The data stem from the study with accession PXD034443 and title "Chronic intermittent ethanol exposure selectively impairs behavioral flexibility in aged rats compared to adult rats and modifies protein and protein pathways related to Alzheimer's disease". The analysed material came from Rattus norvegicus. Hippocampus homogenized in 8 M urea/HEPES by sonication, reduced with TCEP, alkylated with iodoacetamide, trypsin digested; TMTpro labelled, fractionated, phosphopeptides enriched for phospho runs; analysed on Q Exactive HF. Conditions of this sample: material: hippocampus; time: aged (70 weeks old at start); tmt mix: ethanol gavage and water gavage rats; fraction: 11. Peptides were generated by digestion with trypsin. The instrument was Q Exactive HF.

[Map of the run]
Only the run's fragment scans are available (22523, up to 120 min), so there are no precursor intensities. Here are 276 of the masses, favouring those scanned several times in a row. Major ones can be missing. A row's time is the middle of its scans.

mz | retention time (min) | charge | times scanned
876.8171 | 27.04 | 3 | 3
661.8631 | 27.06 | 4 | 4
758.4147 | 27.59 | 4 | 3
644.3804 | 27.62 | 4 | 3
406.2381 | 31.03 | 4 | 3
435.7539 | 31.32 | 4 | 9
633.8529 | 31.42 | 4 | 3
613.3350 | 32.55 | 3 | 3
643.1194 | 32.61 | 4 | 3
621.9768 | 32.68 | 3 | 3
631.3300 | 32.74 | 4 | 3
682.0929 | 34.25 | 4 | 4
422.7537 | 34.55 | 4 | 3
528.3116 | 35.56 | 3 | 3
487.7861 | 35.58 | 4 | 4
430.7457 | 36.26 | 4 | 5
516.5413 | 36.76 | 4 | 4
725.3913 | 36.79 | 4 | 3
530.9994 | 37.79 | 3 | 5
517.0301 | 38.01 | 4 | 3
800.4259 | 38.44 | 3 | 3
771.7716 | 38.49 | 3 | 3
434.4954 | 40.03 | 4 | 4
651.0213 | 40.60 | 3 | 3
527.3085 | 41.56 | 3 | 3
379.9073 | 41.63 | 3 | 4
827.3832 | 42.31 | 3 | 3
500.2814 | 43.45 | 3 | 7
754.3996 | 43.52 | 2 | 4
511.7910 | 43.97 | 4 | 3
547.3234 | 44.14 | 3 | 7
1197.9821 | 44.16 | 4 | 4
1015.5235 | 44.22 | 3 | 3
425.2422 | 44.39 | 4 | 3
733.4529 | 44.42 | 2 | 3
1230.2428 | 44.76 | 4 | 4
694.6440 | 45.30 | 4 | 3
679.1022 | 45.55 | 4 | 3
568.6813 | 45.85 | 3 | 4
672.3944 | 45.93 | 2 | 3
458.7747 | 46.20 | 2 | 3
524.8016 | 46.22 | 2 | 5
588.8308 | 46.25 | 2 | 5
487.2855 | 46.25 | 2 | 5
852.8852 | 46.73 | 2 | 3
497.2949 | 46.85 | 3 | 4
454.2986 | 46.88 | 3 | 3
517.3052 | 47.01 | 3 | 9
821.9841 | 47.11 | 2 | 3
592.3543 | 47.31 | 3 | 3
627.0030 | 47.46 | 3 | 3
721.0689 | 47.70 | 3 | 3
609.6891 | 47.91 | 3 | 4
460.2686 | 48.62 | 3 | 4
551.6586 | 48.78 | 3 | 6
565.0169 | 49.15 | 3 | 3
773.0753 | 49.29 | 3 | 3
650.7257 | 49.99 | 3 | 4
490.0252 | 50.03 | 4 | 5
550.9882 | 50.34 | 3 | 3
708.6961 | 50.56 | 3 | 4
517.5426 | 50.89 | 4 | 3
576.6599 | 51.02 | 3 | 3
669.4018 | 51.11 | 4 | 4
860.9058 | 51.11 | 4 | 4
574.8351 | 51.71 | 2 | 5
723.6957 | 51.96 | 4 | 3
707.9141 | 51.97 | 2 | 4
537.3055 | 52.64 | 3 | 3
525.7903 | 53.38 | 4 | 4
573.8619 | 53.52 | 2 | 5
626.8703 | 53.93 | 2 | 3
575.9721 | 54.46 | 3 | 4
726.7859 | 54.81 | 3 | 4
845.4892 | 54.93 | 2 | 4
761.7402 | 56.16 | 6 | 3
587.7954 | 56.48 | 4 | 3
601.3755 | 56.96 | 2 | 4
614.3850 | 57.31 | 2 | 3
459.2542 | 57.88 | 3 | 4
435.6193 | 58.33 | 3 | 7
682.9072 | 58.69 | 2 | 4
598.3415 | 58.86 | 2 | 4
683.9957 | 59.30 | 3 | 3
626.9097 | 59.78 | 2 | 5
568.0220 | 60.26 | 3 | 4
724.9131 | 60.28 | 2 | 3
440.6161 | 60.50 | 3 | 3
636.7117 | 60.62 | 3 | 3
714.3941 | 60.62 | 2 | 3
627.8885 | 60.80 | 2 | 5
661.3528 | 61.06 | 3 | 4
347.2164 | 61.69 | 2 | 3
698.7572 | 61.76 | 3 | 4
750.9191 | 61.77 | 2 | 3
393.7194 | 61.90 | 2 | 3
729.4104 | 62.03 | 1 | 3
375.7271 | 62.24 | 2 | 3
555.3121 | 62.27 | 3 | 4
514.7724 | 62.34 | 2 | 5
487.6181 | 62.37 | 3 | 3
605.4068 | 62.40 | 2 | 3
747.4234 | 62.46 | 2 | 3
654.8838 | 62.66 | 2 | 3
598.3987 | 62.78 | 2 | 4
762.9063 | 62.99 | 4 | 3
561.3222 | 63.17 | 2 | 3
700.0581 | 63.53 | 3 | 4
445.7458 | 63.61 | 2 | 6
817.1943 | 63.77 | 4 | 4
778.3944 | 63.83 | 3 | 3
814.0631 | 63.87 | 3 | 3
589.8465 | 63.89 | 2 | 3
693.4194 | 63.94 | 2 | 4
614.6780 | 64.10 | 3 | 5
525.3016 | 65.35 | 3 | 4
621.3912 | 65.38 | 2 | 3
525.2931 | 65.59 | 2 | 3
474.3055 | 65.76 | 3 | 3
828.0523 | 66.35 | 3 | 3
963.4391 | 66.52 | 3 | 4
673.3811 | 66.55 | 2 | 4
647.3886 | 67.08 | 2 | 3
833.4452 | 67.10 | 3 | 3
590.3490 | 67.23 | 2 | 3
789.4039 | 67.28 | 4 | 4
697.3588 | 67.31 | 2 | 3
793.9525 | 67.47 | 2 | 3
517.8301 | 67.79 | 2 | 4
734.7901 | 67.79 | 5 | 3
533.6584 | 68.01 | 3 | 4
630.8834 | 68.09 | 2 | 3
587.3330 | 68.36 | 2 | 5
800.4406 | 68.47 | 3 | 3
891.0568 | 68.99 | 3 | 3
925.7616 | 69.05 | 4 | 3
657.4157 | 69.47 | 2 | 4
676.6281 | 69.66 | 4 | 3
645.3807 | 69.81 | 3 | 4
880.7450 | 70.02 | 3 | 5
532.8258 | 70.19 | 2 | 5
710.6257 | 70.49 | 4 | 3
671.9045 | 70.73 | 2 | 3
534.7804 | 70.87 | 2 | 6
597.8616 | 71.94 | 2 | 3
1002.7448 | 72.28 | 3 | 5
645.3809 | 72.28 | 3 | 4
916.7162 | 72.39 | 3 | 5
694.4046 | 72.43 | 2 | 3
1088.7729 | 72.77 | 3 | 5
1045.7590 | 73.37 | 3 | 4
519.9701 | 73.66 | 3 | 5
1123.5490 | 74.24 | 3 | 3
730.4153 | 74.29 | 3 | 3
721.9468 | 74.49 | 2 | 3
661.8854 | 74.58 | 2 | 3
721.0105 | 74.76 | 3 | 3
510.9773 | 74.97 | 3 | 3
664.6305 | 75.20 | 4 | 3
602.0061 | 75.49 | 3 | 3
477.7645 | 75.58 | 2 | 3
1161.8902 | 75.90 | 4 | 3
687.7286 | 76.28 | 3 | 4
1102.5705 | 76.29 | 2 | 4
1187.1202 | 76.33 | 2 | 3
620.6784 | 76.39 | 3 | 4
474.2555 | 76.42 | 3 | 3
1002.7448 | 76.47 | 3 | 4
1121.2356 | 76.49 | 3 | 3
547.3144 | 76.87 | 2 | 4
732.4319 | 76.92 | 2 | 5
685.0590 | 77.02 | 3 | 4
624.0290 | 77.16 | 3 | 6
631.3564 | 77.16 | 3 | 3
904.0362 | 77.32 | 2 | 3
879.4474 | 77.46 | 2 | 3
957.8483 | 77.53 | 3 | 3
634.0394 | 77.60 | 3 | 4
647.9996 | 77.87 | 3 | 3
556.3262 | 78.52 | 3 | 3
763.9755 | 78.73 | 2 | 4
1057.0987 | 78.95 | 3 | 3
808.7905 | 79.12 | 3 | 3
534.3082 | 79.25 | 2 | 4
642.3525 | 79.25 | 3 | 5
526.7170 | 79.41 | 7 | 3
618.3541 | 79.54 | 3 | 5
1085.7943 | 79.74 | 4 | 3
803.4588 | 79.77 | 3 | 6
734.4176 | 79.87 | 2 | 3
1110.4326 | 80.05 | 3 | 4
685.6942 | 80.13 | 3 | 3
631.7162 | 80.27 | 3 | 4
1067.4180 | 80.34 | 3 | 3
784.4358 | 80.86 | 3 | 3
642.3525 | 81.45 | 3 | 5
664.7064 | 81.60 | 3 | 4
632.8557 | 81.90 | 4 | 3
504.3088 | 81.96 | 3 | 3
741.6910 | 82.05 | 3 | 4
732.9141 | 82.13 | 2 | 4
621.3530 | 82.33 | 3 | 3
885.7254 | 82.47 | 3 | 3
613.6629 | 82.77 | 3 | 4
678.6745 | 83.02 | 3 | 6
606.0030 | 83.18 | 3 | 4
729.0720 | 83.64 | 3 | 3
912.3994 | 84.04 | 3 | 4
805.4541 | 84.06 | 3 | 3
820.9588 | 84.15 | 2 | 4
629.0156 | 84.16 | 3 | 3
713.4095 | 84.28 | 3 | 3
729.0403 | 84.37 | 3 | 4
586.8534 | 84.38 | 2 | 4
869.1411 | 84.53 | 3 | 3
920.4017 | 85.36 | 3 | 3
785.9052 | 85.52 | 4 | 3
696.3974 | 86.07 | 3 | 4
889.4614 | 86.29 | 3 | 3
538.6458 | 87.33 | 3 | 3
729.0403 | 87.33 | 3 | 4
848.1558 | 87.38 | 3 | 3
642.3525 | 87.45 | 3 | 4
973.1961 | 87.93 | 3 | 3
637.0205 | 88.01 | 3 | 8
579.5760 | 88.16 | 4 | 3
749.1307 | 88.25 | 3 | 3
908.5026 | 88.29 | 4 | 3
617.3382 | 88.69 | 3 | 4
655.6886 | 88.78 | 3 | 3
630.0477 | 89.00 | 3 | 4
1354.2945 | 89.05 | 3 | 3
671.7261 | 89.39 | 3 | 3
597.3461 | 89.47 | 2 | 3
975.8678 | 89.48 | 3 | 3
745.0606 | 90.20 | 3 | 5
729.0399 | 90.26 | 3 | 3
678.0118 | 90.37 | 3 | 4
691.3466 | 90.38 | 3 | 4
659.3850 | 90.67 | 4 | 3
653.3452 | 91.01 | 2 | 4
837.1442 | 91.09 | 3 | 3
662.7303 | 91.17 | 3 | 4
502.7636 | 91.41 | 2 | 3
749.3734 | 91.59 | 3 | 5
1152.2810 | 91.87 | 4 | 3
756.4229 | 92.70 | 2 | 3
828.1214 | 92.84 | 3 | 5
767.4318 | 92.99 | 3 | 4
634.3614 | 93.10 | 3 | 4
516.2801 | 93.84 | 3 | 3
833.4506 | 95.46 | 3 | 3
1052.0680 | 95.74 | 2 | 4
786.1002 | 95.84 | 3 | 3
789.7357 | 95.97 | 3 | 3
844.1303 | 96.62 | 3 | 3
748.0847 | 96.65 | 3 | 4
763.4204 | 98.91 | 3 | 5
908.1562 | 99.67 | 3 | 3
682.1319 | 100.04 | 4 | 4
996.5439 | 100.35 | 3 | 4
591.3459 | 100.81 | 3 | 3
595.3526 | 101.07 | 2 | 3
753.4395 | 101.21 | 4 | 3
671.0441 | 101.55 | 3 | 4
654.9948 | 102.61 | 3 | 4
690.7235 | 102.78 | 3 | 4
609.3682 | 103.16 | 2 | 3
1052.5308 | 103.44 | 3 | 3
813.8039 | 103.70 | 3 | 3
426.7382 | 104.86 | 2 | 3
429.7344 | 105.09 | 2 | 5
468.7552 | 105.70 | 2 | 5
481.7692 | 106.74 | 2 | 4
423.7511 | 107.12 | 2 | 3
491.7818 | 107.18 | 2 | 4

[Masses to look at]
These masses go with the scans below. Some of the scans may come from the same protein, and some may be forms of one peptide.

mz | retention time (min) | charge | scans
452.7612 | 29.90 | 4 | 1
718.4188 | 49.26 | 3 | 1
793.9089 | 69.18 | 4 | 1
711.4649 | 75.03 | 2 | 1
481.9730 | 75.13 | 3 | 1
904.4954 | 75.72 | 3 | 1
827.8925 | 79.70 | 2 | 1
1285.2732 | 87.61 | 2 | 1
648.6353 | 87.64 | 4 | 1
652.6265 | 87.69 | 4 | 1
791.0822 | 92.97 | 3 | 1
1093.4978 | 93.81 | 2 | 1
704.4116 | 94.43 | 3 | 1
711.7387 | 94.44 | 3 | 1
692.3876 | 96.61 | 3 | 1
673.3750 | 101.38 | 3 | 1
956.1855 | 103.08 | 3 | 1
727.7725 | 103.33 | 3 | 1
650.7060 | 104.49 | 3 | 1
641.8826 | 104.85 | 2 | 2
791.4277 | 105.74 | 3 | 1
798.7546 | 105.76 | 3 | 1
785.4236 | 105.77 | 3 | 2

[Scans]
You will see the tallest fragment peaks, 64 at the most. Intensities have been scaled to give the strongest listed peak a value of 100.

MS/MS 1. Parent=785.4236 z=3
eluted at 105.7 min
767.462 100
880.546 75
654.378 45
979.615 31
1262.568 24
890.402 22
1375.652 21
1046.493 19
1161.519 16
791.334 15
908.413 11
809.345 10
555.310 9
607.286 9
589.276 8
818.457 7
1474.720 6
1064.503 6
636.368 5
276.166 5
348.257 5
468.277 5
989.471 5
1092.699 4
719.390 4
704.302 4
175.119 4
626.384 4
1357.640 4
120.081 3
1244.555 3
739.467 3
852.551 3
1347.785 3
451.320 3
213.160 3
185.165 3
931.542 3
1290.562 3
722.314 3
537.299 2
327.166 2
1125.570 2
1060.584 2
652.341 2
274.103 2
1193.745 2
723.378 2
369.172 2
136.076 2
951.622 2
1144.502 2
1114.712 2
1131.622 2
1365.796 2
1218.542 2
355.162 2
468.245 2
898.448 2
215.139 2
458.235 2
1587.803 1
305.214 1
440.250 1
Interpreted peaks:
ion	m/z
imm(Y)	136.076
y1	175.119
VL-CO internal	185.165
VL internal	213.160
LT internal	215.139
TDG internal	274.103
y2	276.166
cleaved tag	305.214
y4-H2O	458.235
b1	468.277
b2-H2O	537.299
b2	555.310
y5-H2O	589.276
y5	607.286
a3	626.384
b3-H2O	636.368
b3	654.378
y6-H2O	704.302
y6	722.314
a4	739.467
b4	767.462
y7	791.334
a5	852.551
b5	880.546
y8	890.402
a6	951.622
b6	979.615
y9	989.471
y10	1046.493
b7	1092.699
y11-NH3	1144.502
y11	1161.519
b8	1193.745
y12-H2O	1244.555
y12	1262.568
b10-H2O	1347.785
y13-H2O	1357.640
b10	1365.796
y13	1375.652
y14	1474.720
y15	1587.803
Proposed peptide: [+304.2071]-YSVLLVLTDGVVS[-18.0106]DMAETR
ID confidence: 45%
Other contenders: [+304.2071]-YSVLLVLTDGVVSDMAE[-18.0106]TR (25%); [+304.2071]-YSVLLVLTDGVVSD[-18.0106]MAETR (10%)

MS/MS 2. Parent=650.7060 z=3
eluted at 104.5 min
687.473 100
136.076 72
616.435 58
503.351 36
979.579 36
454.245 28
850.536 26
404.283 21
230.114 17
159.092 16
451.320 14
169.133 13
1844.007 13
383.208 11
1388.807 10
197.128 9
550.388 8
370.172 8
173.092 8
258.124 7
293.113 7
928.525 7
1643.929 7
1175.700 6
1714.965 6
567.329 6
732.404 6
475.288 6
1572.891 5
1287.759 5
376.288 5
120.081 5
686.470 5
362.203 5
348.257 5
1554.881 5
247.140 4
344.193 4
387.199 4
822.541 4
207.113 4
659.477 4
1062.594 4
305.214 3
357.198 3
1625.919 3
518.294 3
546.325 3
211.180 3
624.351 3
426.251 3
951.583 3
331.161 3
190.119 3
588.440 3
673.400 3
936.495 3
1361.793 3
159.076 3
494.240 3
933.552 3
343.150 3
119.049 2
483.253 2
Interpreted peaks: no assignments
Proposed peptide: no confident match

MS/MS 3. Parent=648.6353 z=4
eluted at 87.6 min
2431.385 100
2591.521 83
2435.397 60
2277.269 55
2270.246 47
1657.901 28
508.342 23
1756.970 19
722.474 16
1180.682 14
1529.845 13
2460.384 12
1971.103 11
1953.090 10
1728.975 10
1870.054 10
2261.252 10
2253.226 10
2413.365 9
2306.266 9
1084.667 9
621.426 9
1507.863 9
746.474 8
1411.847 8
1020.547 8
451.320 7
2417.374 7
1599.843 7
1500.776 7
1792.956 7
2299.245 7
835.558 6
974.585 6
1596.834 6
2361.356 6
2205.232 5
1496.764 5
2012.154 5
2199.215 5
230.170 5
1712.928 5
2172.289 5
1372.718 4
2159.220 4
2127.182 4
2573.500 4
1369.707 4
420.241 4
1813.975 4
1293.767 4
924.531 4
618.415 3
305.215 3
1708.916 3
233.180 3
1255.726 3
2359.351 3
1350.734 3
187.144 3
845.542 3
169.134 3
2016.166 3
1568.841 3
Interpreted peaks:
ion	m/z
cleaved tag	305.215
b1	420.241
y1	451.320
y2	508.342
y3	621.426
y4	722.474
y5	835.558
b5	1180.682
b6	1293.767
y10	1411.847
b8	1529.845
b9	1657.901
a10	1728.975
b10	1756.970
b11	1870.054
b12-H2O	1953.090
b12	1971.103
y14	2172.289
prec	2591.521
Proposed peptide: [+304.2071]-DK[+304.2071]VNDIVDQVITIGK[+304.2071], carrying a sodium ion in place of a proton (+21.982 Da) at an undetermined site
ID confidence: 90%
Other contenders: none found

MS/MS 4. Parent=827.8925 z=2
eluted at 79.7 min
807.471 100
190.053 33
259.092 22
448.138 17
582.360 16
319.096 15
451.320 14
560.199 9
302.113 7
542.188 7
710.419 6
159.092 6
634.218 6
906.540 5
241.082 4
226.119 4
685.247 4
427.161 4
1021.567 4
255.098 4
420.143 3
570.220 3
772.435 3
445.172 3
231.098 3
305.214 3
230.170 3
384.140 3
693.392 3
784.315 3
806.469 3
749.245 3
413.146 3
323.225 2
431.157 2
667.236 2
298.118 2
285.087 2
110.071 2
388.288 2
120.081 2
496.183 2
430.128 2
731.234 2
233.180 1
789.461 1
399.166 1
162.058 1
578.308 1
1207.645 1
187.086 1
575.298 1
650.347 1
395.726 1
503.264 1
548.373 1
Interpreted peaks:
ion	m/z
imm(W)	159.092
a1	162.058
b1	190.053
PQ internal	226.119
EE-CO internal	231.098
EE-H2O internal	241.082
b2-CH4SO	255.098
EE internal	259.092
WD internal	302.113
cleaved tag	305.214
b2	319.096
b3-CH4SO	384.140
EWD-H2O internal	413.146
a3	420.143
EEW-H2O internal	427.161
b3-H2O	430.128
EWD internal	431.157
EEW internal	445.172
b3	448.138
y1	451.320
EEWD internal	560.199
b4-CH4SO	570.220
y2	582.360
b4	634.218
b5-CH4SO	685.247
y3-NH3	693.392
y3	710.419
b5-H2O	731.234
b5	749.245
b6-CH4SO	784.315
y4-H2O	789.461
y4	807.471
y5	906.540
y6	1021.567
y7	1207.645
Proposed peptide: [+42.0106]-M[+15.9949]EEWDVPQMK[+304.2071]
ID confidence: 99%
Other contenders: none found

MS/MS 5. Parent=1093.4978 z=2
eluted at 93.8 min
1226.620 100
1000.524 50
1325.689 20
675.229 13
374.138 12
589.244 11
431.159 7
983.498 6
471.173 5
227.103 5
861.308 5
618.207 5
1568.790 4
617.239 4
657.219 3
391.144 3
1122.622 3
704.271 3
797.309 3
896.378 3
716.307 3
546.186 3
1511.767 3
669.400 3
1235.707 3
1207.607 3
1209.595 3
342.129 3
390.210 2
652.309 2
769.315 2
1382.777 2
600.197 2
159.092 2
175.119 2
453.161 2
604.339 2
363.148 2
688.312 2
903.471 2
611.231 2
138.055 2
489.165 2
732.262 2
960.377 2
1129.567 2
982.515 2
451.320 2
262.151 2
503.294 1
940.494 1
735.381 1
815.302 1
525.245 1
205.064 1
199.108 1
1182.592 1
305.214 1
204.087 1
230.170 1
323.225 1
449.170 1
Interpreted peaks:
ion	m/z
imm(W)	159.092
y1	175.119
PE-CO internal	199.108
M[+15.9949]G internal	205.064
PE internal	227.103
y2	262.151
b3	342.129
PEM[+15.9949] internal	374.138
y4	390.210
M[+15.9949]GW internal	391.144
PEM[+15.9949]G internal	431.159
b4-H2O	453.161
b4	471.173
DPEM[+15.9949] internal	489.165
y5	503.294
b5-H2O	600.197
y6	604.339
b6-CH4SO	611.231
PEM[+15.9949]GW internal	617.239
b5	618.207
b6-H2O	657.219
b6	675.229
PEM[+15.9949]GWV internal	716.307
y7	735.381
b7-CH4SO	797.309
b7	861.308
b8-CH4SO	896.378
y9	903.471
b8	960.377
y10-H2O	982.515
y10-NH3	983.498
y10	1000.524
y11	1129.567
y12-NH3	1209.595
y12	1226.620
y13	1325.689
y14	1511.767
y15	1568.790
Proposed peptide: [+42.0106]-SDPEM[+15.9949]GWVPEPPAMTLGASR
ID confidence: 98%
Other contenders: none found

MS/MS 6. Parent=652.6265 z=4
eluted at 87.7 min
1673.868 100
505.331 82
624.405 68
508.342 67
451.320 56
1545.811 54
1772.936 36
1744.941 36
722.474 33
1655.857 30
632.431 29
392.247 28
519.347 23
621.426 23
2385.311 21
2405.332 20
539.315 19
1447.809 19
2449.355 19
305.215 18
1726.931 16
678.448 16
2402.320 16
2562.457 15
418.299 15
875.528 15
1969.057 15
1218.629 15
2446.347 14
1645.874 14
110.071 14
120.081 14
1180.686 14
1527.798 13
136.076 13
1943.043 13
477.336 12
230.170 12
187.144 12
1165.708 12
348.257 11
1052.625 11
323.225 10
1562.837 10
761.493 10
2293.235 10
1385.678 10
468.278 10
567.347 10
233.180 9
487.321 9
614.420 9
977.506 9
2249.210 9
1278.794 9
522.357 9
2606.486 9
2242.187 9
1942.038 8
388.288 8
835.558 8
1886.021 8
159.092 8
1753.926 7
Relative to scan 3, this peptide measures about 15.96 Da heavier. Recurring here: scan 3's y1, y2, y3, y4 and y5. Shifted by that mass: that scan's b8 to 1545.811, b9 to 1673.868, b10 to 1772.936, b11 to 1886.021.
Interpreted peaks:
ion	m/z
cleaved tag	305.215
a1	392.247
y1	451.320
y2	508.342
y3	621.426
y4	722.474
y5	835.558
b5	1218.629
b8-H2O	1527.798
b8	1545.811
a9	1645.874
b9-H2O	1655.857
b9	1673.868
a10	1744.941
b10	1772.936
b11	1886.021
b12-H2O	1969.057
Proposed peptide: [+304.2071]-DK[+304.2071]VNDIVDQVITIGK[+304.2071] plus a calcium ion in place of two protons (+37.947 Da), site not determined
ID confidence: 90%
Other contenders: none found

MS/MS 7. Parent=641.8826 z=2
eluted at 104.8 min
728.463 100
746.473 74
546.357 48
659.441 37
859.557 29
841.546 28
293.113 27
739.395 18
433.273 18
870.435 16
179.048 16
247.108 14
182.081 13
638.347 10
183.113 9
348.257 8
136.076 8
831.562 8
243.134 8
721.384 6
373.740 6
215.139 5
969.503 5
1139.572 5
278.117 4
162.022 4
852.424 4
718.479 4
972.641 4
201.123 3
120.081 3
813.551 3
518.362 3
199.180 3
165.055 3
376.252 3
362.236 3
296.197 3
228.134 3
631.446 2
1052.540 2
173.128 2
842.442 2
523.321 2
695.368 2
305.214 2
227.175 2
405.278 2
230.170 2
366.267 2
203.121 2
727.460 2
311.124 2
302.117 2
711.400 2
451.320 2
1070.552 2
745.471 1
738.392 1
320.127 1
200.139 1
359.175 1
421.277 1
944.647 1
Interpreted peaks:
ion	m/z
imm(Y)	136.076
LS-CO internal	173.128
y1	182.081
LS-H2O internal	183.113
LL-CO internal	199.180
LS internal	201.123
IE-CO internal	215.139
LL internal	227.175
IE internal	243.134
y2-H2O	293.113
cleaved tag	305.214
y2	311.124
b1	362.236
a2	405.278
b2	433.273
a3	518.362
b3	546.357
a4	631.446
b4	659.441
a5	718.479
b5-H2O	728.463
b5	746.473
a6	831.562
b6-H2O	841.546
b6	859.557
a7	944.647
b7	972.641
Proposed peptide: [+304.2071]-GALLSLIEY
ID confidence: 99%
Other contenders: none found

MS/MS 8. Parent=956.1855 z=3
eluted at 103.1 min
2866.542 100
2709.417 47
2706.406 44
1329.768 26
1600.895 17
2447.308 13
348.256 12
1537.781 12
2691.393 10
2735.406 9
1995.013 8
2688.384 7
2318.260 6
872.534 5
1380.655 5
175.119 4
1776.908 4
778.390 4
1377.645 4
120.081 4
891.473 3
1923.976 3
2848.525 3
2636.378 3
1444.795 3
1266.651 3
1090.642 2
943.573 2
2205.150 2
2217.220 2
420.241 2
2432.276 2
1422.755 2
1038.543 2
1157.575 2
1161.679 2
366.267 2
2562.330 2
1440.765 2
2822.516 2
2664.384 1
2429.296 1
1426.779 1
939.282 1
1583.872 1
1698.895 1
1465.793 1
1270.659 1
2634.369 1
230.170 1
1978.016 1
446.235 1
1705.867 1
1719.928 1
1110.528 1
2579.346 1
Interpreted peaks:
ion	m/z
imm(F)	120.081
y1	175.119
b1	420.241
b5	778.390
y7	872.534
b6	891.473
y8	943.573
b7	1038.543
y9	1090.642
y10	1161.679
b9	1266.651
y12	1329.768
b10	1422.755
y13-H2O	1426.779
y13	1444.795
b11	1537.781
y14-NH3	1583.872
y14	1600.895
y15-NH3	1698.895
b13	1705.867
b14	1776.908
b15	1923.976
b16	1995.013
b18	2205.150
y20	2217.220
y22-H2O	2429.296
b20	2432.276
y22	2447.308
b21-NH3	2562.330
b21	2579.346
prec	2866.542
Proposed peptide: [+304.2071]-DETGAIFIDRDPAAFAPILNFLR
ID confidence: 99%
Other contenders: none found

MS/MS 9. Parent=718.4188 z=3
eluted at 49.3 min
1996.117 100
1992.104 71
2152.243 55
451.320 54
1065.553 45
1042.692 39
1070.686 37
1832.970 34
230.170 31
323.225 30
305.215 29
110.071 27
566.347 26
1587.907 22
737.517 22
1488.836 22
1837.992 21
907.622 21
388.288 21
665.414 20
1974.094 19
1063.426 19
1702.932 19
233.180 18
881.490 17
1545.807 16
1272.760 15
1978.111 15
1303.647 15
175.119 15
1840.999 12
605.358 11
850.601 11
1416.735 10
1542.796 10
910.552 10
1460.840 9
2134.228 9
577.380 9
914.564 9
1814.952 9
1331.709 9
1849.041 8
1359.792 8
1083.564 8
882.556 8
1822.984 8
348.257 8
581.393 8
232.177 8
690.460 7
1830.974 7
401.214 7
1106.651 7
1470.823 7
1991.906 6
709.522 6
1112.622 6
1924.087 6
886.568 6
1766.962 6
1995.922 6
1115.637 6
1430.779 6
Interpreted peaks:
ion	m/z
cleaved tag	305.215
y1	451.320
y2	566.347
y3	665.414
a1	709.522
b1	737.517
b2	850.601
y5	881.490
b3	907.622
a4	1042.692
y6-H2O	1065.553
b4	1070.686
y6	1083.564
b5	1272.760
y8	1303.647
b6	1359.792
y9	1416.735
a7	1460.840
b7-H2O	1470.823
b7	1488.836
b8	1587.907
b9	1702.932
Proposed peptide: [+304.2071]-K[+304.2071]IGYW[+15.9949]SEVDK[+304.2071]
ID confidence: 90%
Other contenders: none found

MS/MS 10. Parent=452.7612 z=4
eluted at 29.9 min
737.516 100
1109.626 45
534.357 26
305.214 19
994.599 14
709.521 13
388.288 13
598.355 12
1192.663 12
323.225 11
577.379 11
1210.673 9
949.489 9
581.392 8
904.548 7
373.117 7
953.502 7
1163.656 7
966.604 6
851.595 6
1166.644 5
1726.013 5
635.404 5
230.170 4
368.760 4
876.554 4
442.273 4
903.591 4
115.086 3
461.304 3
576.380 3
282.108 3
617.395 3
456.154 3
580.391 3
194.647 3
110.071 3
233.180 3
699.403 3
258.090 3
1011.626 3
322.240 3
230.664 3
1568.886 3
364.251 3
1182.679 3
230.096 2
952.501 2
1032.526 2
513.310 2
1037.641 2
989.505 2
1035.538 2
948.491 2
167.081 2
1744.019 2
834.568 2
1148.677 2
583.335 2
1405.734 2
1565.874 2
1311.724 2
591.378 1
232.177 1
Interpreted peaks:
ion	m/z
PC[+57.0215]-CO internal	230.096
PC[+57.0215] internal	258.090
cleaved tag	305.214
PC[+57.0215]D internal	373.117
y2-CH4SO	534.357
y2	598.355
y3-CH4SO	635.404
y3	699.403
a1	709.521
b1	737.516
b2	834.568
a3	966.604
b3	994.599
b4	1109.626
a5	1182.679
b5-H2O	1192.663
b5	1210.673
Proposed peptide: [+304.2071]-K[+304.2071]PC[+57.0215]DTM[+15.9949]K[+304.2071]
ID confidence: 99%
Other contenders: none found

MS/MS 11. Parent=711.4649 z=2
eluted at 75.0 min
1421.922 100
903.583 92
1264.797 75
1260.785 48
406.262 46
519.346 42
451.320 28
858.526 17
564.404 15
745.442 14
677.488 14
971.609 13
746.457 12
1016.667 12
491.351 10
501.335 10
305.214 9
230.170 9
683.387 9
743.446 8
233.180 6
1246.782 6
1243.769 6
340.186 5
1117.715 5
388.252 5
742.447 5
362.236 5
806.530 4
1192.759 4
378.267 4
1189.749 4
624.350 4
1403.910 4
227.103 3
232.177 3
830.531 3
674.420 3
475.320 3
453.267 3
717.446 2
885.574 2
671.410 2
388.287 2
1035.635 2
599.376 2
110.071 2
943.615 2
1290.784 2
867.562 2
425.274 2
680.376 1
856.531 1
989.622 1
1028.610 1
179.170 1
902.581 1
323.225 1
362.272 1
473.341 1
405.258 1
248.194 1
Interpreted peaks:
ion	m/z
PE internal	227.103
cleaved tag	305.214
IPE internal	340.186
a1	378.267
b1	406.262
y1	451.320
a2	491.351
b2-H2O	501.335
b2	519.346
y2	564.404
y3	677.488
a4	717.446
b4	745.442
y4	806.530
a5	830.531
b5	858.526
y5-H2O	885.574
y5	903.583
a6	943.615
b6	971.609
y6	1016.667
prec	1421.922
Proposed peptide: [+304.2071]-TIPELLK[+304.2071]
ID confidence: 80%
Other contenders: [+304.2071]-TLPELLK[+304.2071] (15%)

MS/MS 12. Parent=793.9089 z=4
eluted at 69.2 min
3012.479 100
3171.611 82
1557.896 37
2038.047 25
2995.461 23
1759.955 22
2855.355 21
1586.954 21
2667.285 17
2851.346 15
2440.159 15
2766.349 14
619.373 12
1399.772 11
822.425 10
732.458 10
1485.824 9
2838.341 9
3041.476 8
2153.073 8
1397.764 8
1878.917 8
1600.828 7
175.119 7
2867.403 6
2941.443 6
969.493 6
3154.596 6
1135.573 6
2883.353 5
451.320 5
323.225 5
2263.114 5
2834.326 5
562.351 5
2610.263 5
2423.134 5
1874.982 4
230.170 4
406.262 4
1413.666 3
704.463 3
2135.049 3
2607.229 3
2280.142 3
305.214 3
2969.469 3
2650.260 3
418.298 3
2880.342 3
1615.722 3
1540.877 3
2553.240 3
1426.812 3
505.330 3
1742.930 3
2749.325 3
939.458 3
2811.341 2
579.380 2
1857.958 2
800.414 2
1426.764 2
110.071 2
Interpreted peaks:
ion	m/z
y1	175.119
cleaved tag	305.214
b1	406.262
b2	505.330
b3	562.351
b4	619.373
a5	704.463
b5	732.458
y8	822.425
y9	969.493
b8	1135.573
b10	1413.666
y11-NH3	1540.877
y11	1557.896
b12	1615.722
y13-NH3	1742.930
y13	1759.955
y14-NH3	1857.958
y14	1874.982
y15	2038.047
y16-H2O	2135.049
y16	2153.073
y17-H2O	2263.114
y18-H2O	2423.134
y21-H2O	2650.260
y22-H2O	2749.325
Proposed peptide: [+304.2071]-TVGGIC[+57.0215]QDYDSDK[+304.2071]RFPAFGFGAR
ID confidence: 99%
Other contenders: none found

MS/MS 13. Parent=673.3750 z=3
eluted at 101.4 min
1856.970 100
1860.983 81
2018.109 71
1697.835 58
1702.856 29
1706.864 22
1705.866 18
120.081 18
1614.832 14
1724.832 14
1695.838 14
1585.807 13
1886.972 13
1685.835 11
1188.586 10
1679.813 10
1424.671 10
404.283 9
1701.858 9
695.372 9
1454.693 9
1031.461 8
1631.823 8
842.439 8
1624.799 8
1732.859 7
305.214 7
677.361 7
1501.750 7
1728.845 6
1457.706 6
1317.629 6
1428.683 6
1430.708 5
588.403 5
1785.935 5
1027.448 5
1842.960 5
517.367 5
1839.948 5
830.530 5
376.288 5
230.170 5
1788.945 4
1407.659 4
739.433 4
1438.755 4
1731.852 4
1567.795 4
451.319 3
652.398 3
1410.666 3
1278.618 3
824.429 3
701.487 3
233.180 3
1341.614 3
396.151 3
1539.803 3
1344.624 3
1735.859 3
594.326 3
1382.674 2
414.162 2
Interpreted peaks:
ion	m/z
imm(F)	120.081
cleaved tag	305.214
a1	376.288
b1	404.283
y1	451.319
b2	517.367
b3	588.403
b4	701.487
b5	830.530
y6	1188.586
y7	1317.629
y8	1430.708
b9	1438.755
y9	1501.750
a10	1539.803
b10	1567.795
y10	1614.832
prec	2018.109
Proposed peptide: [+304.2071]-VLAIEYFFEEK[+304.2071] + a sodium ion in place of a proton (+21.982 Da) (site open)
ID confidence: 40%
Other contenders: none found

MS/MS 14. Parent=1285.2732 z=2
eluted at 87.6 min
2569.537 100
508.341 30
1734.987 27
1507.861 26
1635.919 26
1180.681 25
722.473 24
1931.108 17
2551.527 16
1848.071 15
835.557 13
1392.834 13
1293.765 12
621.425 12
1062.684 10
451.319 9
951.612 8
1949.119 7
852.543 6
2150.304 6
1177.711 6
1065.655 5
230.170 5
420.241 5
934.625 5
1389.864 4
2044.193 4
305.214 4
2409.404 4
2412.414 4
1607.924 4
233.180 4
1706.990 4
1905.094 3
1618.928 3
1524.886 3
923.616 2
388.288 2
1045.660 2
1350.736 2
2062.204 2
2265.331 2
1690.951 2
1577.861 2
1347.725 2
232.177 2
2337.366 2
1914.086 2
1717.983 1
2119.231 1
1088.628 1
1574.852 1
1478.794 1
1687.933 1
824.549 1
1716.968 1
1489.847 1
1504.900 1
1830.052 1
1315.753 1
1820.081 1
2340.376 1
Compared with scan 3, the neutral mass is about 21.98 Da lighter. Shared peaks include scan 3's b1, b5, b6, y1, y2, y3, y4 and y5. Moved by the same mass: scan 3's b8 to 1507.861, b9 to 1635.919, b10 to 1734.987, b11 to 1848.071, b12 to 1949.119.
Interpreted peaks:
ion	m/z
cleaved tag	305.214
b1	420.241
y1	451.319
y2	508.341
y3	621.425
y4	722.473
a2	824.549
y5	835.557
b2	852.543
a3	923.616
y6	934.625
b3	951.612
y7-NH3	1045.660
y7	1062.684
b4	1065.655
y8	1177.711
b5	1180.681
b6	1293.765
y10	1389.864
b7	1392.834
b8-H2O	1489.847
y11	1504.900
b8	1507.861
a9	1607.924
y12	1618.928
b9	1635.919
a10	1706.990
b10-H2O	1716.968
b10-H2O iso1	1717.983
b10	1734.987
a11	1820.081
b11-H2O	1830.052
b11	1848.071
b12-H2O	1931.108
b12	1949.119
b13-H2O	2044.193
b13	2062.204
b14	2119.231
y14	2150.304
prec	2569.537
Proposed peptide: [+304.2071]-DK[+304.2071]VNDIVDQVITIGK[+304.2071]
ID confidence: 99%
Other contenders: none found

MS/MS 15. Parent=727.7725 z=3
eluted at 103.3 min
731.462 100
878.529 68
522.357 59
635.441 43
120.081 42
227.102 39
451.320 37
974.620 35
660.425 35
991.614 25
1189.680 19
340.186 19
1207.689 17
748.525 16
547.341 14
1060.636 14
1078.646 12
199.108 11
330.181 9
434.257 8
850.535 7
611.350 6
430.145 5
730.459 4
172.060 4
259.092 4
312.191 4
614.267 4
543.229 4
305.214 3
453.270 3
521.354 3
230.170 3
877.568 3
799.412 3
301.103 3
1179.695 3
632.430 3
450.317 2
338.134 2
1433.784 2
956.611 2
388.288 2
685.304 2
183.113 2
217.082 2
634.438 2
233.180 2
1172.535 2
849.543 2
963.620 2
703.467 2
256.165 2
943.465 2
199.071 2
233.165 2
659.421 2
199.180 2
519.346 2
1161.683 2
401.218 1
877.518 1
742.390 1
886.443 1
Interpreted peaks:
ion	m/z
imm(F)	120.081
SE-H2O internal	199.071
EP-CO internal	199.108
SE internal	217.082
EP internal	227.102
cleaved tag	305.214
PEI internal	340.186
b1	434.257
y1	451.320
PEIL internal	453.270
a2	519.346
y2	522.357
b2	547.341
a3	632.430
y3	635.441
b3	660.425
a4	703.467
b4	731.462
y4	748.525
a5	850.535
y5	877.568
b5	878.529
y6-H2O	956.611
a6	963.620
y6	974.620
b6	991.614
b7-H2O	1060.636
b7	1078.646
a8	1179.695
b8-H2O	1189.680
b8	1207.689
b10	1433.784
Proposed peptide: [+304.2071]-ELLAFLSEPEILAK[+304.2071]
ID confidence: 99%
Other contenders: none found

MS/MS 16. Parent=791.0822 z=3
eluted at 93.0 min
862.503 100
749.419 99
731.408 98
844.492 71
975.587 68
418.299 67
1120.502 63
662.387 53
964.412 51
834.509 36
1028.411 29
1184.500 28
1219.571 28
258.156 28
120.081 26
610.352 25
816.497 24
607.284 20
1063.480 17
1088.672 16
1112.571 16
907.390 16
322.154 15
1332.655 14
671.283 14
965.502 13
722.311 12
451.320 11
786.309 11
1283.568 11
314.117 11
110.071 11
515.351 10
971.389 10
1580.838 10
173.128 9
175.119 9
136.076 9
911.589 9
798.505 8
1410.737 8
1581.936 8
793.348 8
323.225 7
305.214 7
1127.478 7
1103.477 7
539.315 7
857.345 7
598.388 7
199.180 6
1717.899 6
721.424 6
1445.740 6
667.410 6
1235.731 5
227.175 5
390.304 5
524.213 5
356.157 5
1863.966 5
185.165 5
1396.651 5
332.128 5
Interpreted peaks:
ion	m/z
imm(F)	120.081
y1	175.119
II-CO internal	199.180
II internal	227.175
y2-CH4SO	258.156
cleaved tag	305.214
PM[+15.9949]S-H2O internal	314.117
y2	322.154
PM[+15.9949]S internal	332.128
a1	390.304
b1	418.299
b2	515.351
y4	524.213
b3-CH4SO	598.388
y5-CH4SO	607.284
b3	662.387
y5	671.283
a4	721.424
y6-CH4SO	722.311
b4-H2O	731.408
b4	749.419
y6	786.309
y7-CH4SO	793.348
b5-CH4SO	798.505
a5	834.509
b5-H2O	844.492
y7	857.345
b5	862.503
y8-CH4SO	907.390
b6-CH4SO	911.589
y9-CH4SO	964.412
y8	971.389
b6	975.587
y9	1028.411
y10-CH4SO	1063.480
b7	1088.672
y11-CH4SO	1120.502
y10	1127.478
y11	1184.500
y12-CH4SO	1219.571
y12	1283.568
y13-CH4SO	1332.655
y13	1396.651
y14-CH4SO	1445.740
Proposed peptide: [+304.2071]-LPM[+15.9949]SIIIVGVGNADFSDM[+15.9949]R
ID confidence: 99%
Other contenders: none found

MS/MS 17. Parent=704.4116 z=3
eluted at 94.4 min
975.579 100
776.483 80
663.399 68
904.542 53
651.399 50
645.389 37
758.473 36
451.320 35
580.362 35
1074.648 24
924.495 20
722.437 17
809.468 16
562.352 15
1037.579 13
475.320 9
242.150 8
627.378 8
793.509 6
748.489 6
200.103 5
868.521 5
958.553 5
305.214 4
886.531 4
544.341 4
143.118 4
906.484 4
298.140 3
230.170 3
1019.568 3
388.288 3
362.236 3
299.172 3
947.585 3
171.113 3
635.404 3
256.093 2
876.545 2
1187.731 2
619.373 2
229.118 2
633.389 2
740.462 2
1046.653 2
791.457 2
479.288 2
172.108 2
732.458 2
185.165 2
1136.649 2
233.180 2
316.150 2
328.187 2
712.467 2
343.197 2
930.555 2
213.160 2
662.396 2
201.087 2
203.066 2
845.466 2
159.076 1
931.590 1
Interpreted peaks:
ion	m/z
AV-CO internal	143.118
SA internal	159.076
AV internal	171.113
QA-CO internal	172.108
VL-CO internal	185.165
QA internal	200.103
AE internal	201.087
DS internal	203.066
VL internal	213.160
LD internal	229.118
LQ internal	242.150
LDS-H2O internal	298.140
QAV internal	299.172
cleaved tag	305.214
LDS internal	316.150
VLD internal	328.187
TLQ internal	343.197
b1	362.236
y1	451.320
b2	475.320
b3-H2O	544.341
b3	562.352
y2	580.362
y3-H2O	633.389
a4	635.404
b4-H2O	645.389
y3	651.399
b4	663.399
y4	722.437
a5	748.489
b5-H2O	758.473
b5	776.483
y5-H2O	791.457
y5	809.468
a6	876.545
b6-H2O	886.531
b6	904.542
y6-H2O	906.484
y6	924.495
a7	947.585
b7-NH3	958.553
b7	975.579
y7-H2O	1019.568
y7	1037.579
a8	1046.653
b8	1074.648
y8	1136.649
b9	1187.731
Proposed peptide: [+304.2071]-GLSTLQAVLDSAAEK[+304.2071]
ID confidence: 99%
Other contenders: none found

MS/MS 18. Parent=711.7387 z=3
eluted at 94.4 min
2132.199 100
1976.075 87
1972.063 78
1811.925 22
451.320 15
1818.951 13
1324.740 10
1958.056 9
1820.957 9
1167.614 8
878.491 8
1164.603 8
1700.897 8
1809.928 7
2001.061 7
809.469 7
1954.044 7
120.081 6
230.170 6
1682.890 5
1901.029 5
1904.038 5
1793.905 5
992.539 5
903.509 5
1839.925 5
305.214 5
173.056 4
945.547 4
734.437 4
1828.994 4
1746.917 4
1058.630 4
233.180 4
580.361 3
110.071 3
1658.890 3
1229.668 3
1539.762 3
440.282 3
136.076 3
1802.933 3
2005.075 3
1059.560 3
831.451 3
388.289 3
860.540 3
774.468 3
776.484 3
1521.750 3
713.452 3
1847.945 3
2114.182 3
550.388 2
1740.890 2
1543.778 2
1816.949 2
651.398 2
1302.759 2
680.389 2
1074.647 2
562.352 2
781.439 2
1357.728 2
Interpreted peaks:
ion	m/z
cleaved tag	305.214
y1	451.320
b3	562.352
y2	580.361
y3	651.398
b5	776.484
y5	809.469
y7	1059.560
b8	1074.647
y9	1229.668
b10	1324.740
y10	1357.728
y13	1658.890
b14	1682.890
Proposed peptide: [+304.2071]-GLSTLQAVLDSAAEK[+304.2071] and a sodium ion in place of a proton (+21.982 Da), position not fixed by the fragments
ID confidence: 40%
Other contenders: none found

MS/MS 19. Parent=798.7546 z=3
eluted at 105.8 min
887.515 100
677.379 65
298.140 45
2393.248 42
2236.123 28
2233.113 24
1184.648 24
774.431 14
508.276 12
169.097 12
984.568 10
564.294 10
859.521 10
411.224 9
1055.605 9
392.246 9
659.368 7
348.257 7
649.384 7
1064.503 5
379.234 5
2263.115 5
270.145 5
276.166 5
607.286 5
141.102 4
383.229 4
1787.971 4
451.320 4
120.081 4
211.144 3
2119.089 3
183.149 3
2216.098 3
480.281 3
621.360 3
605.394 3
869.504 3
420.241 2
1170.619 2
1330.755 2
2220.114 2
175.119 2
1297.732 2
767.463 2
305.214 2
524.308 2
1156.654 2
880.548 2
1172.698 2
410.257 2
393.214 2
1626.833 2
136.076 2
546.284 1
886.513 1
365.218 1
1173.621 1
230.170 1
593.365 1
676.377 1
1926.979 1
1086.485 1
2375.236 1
Interpreted peaks:
ion	m/z
imm(Y)	136.076
y1	175.119
y2	276.166
cleaved tag	305.214
y5	607.286
b4	767.463
b5	880.548
y10	1064.503
b9	1330.755
b14	1787.971
y18	1926.979
b17	2119.089
Proposed peptide: [+304.2071]-YSVLLVLTDGVVSDMAETR + a sodium ion in place of a proton (+21.982 Da) (site open)
ID confidence: 40%
Other contenders: none found

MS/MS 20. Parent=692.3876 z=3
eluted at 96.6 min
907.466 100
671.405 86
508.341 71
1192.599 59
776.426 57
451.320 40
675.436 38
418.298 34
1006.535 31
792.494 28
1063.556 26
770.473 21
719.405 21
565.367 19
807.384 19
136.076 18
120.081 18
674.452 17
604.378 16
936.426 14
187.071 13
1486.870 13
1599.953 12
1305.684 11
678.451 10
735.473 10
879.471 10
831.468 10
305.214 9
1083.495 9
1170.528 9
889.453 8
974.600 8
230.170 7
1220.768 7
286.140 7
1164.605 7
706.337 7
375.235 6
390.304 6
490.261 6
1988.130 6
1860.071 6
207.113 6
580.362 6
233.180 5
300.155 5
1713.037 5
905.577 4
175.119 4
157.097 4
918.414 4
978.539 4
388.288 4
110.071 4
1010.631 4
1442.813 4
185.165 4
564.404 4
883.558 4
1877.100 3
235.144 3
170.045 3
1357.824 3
Interpreted peaks:
ion	m/z
imm(Y)	136.076
VG internal	157.097
GE internal	187.071
VGE internal	286.140
GEL internal	300.155
cleaved tag	305.214
a1	390.304
b1	418.298
y1	451.320
y2	508.341
b2	604.378
y3	671.405
b3	719.405
y4	770.473
b4	776.426
a5	879.471
y5	883.558
b5-H2O	889.453
b5	907.466
a6	978.539
b6	1006.535
b7	1063.556
a8	1164.605
b8	1192.599
b9	1305.684
Proposed peptide: [+304.2071]-IWN[+0.9840]GMVGELVYGK[+304.2071]
ID confidence: 99%
Other contenders: none found

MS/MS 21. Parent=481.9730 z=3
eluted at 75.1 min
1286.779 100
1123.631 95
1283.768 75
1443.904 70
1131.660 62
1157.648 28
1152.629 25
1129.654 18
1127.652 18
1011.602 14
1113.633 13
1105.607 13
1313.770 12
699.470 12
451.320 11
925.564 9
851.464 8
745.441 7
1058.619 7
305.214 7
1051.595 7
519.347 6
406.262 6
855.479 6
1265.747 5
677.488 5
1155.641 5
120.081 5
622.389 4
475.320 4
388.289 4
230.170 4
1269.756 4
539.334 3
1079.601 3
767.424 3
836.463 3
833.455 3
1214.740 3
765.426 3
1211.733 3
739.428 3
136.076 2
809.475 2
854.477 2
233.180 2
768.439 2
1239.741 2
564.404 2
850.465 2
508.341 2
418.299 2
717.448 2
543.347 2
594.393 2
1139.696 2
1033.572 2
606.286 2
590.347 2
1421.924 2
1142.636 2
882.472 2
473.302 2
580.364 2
Interpreted peaks:
ion	m/z
cleaved tag	305.214
b1	406.262
y1	451.320
b2	519.347
y2	564.404
y3	677.488
a4	739.428
b4	767.424
y5	925.564
prec	1443.904
Proposed peptide: [+304.2071]-TIPELLK[+304.2071] and a sodium ion in place of a proton (+21.982 Da), position not fixed by the fragments
ID confidence: 20%
Other contenders: [+304.2071]-TLPELLK[+304.2071] with a sodium ion in place of a proton (+21.982 Da); the site is not settled (20%)

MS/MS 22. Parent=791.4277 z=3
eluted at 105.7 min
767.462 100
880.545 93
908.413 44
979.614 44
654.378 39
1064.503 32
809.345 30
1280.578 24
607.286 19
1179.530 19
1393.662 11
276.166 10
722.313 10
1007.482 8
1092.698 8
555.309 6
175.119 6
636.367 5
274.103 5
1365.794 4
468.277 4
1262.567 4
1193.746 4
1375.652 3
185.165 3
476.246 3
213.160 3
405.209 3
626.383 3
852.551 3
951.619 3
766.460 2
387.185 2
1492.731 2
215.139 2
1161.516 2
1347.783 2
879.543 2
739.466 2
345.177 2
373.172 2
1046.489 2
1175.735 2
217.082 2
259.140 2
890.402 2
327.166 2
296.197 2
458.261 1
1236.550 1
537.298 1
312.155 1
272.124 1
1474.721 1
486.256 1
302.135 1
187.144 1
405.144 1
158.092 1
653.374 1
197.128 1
Interpreted peaks:
ion	m/z
y1-NH3	158.092
y1	175.119
VL-CO internal	185.165
LT-CO internal	187.144
LT-H2O internal	197.128
VL internal	213.160
LT internal	215.139
TD internal	217.082
y2-NH3	259.140
DGV internal	272.124
TDG internal	274.103
y2	276.166
VSD internal	302.135
TDGV internal	373.172
LTDG internal	387.185
SDMA internal	405.144
y3	405.209
b1	468.277
y4	476.246
b2-H2O	537.298
b2	555.309
y5	607.286
a3	626.383
b3-H2O	636.367
b3	654.378
y6	722.313
a4	739.466
b4	767.462
y7	809.345
a5	852.551
b5	880.545
y8-H2O	890.402
y8	908.413
a6	951.619
b6	979.614
y9	1007.482
y10-H2O	1046.489
y10	1064.503
b7	1092.698
y11-H2O	1161.516
b8-H2O	1175.735
y11	1179.530
b8	1193.746
y12-H2O	1262.567
y12	1280.578
b10-H2O	1347.783
b10	1365.794
y13-H2O	1375.652
y13	1393.662
y14-H2O	1474.721
y14	1492.731
Proposed peptide: [+304.2071]-YSVLLVLTDGVVSDMAETR
ID confidence: 99%
Other contenders: none found

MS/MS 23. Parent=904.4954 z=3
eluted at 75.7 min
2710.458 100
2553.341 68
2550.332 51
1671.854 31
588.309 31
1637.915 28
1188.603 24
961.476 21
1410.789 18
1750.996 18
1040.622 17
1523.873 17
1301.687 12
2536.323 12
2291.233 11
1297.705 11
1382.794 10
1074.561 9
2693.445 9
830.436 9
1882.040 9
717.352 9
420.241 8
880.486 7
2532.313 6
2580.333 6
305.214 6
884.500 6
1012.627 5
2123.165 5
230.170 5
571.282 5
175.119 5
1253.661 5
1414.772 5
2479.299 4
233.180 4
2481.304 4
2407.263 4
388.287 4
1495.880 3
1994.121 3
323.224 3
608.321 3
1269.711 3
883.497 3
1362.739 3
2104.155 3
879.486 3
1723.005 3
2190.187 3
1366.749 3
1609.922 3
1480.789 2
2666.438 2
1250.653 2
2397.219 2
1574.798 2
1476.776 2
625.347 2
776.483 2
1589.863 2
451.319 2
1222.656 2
Interpreted peaks:
ion	m/z
y1	175.119
cleaved tag	305.214
b1	420.241
y5-NH3	571.282
y5	588.309
b3	608.321
y6	717.352
y7	830.436
y8	961.476
a4	1012.627
b4	1040.622
y9	1074.561
y10	1188.603
a6	1269.711
b6	1297.705
y11	1301.687
a7	1382.794
b7	1410.789
y12	1414.772
a8	1495.880
b8	1523.873
y13	1574.798
a9	1609.922
b9	1637.915
y14	1671.854
a10	1723.005
b10	1750.996
b11	1882.040
y15	2104.155
Proposed peptide: [+304.2071]-DTSK[+304.2071]PC[+57.0215]LINIMIEPQSTR
ID confidence: 99%
Other contenders: none found

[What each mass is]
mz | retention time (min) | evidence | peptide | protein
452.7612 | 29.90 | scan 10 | [+304.2071]-K[+304.2071]PC[+57.0215]DTM[+15.9949]K[+304.2071] | Gria2 (or a close relative)
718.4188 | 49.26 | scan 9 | [+304.2071]-K[+304.2071]IGYW[+15.9949]SEVDK[+304.2071] | Gria2
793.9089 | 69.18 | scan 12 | [+304.2071]-TVGGIC[+57.0215]QDYDSDK[+304.2071]RFPAFGFGAR | Cpne6
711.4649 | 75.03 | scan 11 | [+304.2071]-TIPELLK[+304.2071] (I or L uncertain) | Gng13
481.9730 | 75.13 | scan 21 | [+304.2071]-TIPELLK[+304.2071] with a sodium ion in place of a proton (+21.982 Da) (unlocalised) (only a guess) | Gng13, if the peptide is right
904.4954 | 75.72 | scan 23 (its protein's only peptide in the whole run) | [+304.2071]-DTSK[+304.2071]PC[+57.0215]LINIMIEPQSTR | Hacl1 (rests on one peptide)
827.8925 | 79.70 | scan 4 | [+42.0106]-M[+15.9949]EEWDVPQMK[+304.2071] | Gng13
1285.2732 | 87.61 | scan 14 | [+304.2071]-DK[+304.2071]VNDIVDQVITIGK[+304.2071] | Gria2
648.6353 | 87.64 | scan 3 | [+304.2071]-DK[+304.2071]VNDIVDQVITIGK[+304.2071] with a sodium ion in place of a proton (+21.982 Da); the site is not settled | Gria2
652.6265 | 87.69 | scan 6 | [+304.2071]-DK[+304.2071]VNDIVDQVITIGK[+304.2071] + a calcium ion in place of two protons (+37.947 Da) (site open) | Gria2
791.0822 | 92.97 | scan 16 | [+304.2071]-LPM[+15.9949]SIIIVGVGNADFSDM[+15.9949]R | Cpne6
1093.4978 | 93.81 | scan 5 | [+42.0106]-SDPEM[+15.9949]GWVPEPPAMTLGASR | Cpne6
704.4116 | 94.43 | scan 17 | [+304.2071]-GLSTLQAVLDSAAEK[+304.2071] | Gria2
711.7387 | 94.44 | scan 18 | [+304.2071]-GLSTLQAVLDSAAEK[+304.2071] + a sodium ion in place of a proton (+21.982 Da) (site open) (only a guess) | Gria2, if the peptide is right
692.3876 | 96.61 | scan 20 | [+304.2071]-IWN[+0.9840]GMVGELVYGK[+304.2071] | Gria2 (or a close relative)
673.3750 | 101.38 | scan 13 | [+304.2071]-VLAIEYFFEEK[+304.2071] + a sodium ion in place of a proton (+21.982 Da) (site open) (only a guess) | Cpne6, if the peptide is right
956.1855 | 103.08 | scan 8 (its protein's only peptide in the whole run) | [+304.2071]-DETGAIFIDRDPAAFAPILNFLR | Kctd3 (rests on one peptide)
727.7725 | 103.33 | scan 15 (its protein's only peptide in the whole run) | [+304.2071]-ELLAFLSEPEILAK[+304.2071] | Rimoc1 (rests on one peptide)
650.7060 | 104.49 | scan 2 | unassigned | -
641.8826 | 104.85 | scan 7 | [+304.2071]-GALLSLIEY | Gria2
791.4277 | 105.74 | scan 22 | [+304.2071]-YSVLLVLTDGVVSDMAETR | Cpne6
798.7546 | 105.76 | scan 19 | [+304.2071]-YSVLLVLTDGVVSDMAETR with a sodium ion in place of a proton (+21.982 Da); the site is not settled (only a guess) | Cpne6, if the peptide is right
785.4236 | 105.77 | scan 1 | [+304.2071]-YSVLLVLTDGVVS[-18.0106]DMAETR (only a guess) | Cpne6, if the peptide is right

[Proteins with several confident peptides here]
- Scans 3, 6, 7, 9, 10, 14, 17 and 20: 6 peptides of Glutamate receptor 2 (Gria2, P19491). These scans cover residues 134-142, 157-171, 214-228, 385-394, 480-492 and 737-743 of its 883 residues. 2 of the peptides could also come from a close relative. Scan 18 may belong here too.
- Scans 4 and 11: 2 peptides of G protein subunit gamma 13 (Gng13, G3V8Y0). These scans cover residues 1-10 and 30-36 of its 67 residues. Scan 21 may belong here too.
- Scans 5, 12, 16 and 22: 4 peptides of Copine-6 (Cpne6, A6KH05). These scans cover residues 2-21, 343-365, 435-453 and 462-480 of its 557 residues. Scans 1, 13 and 19 may belong here too.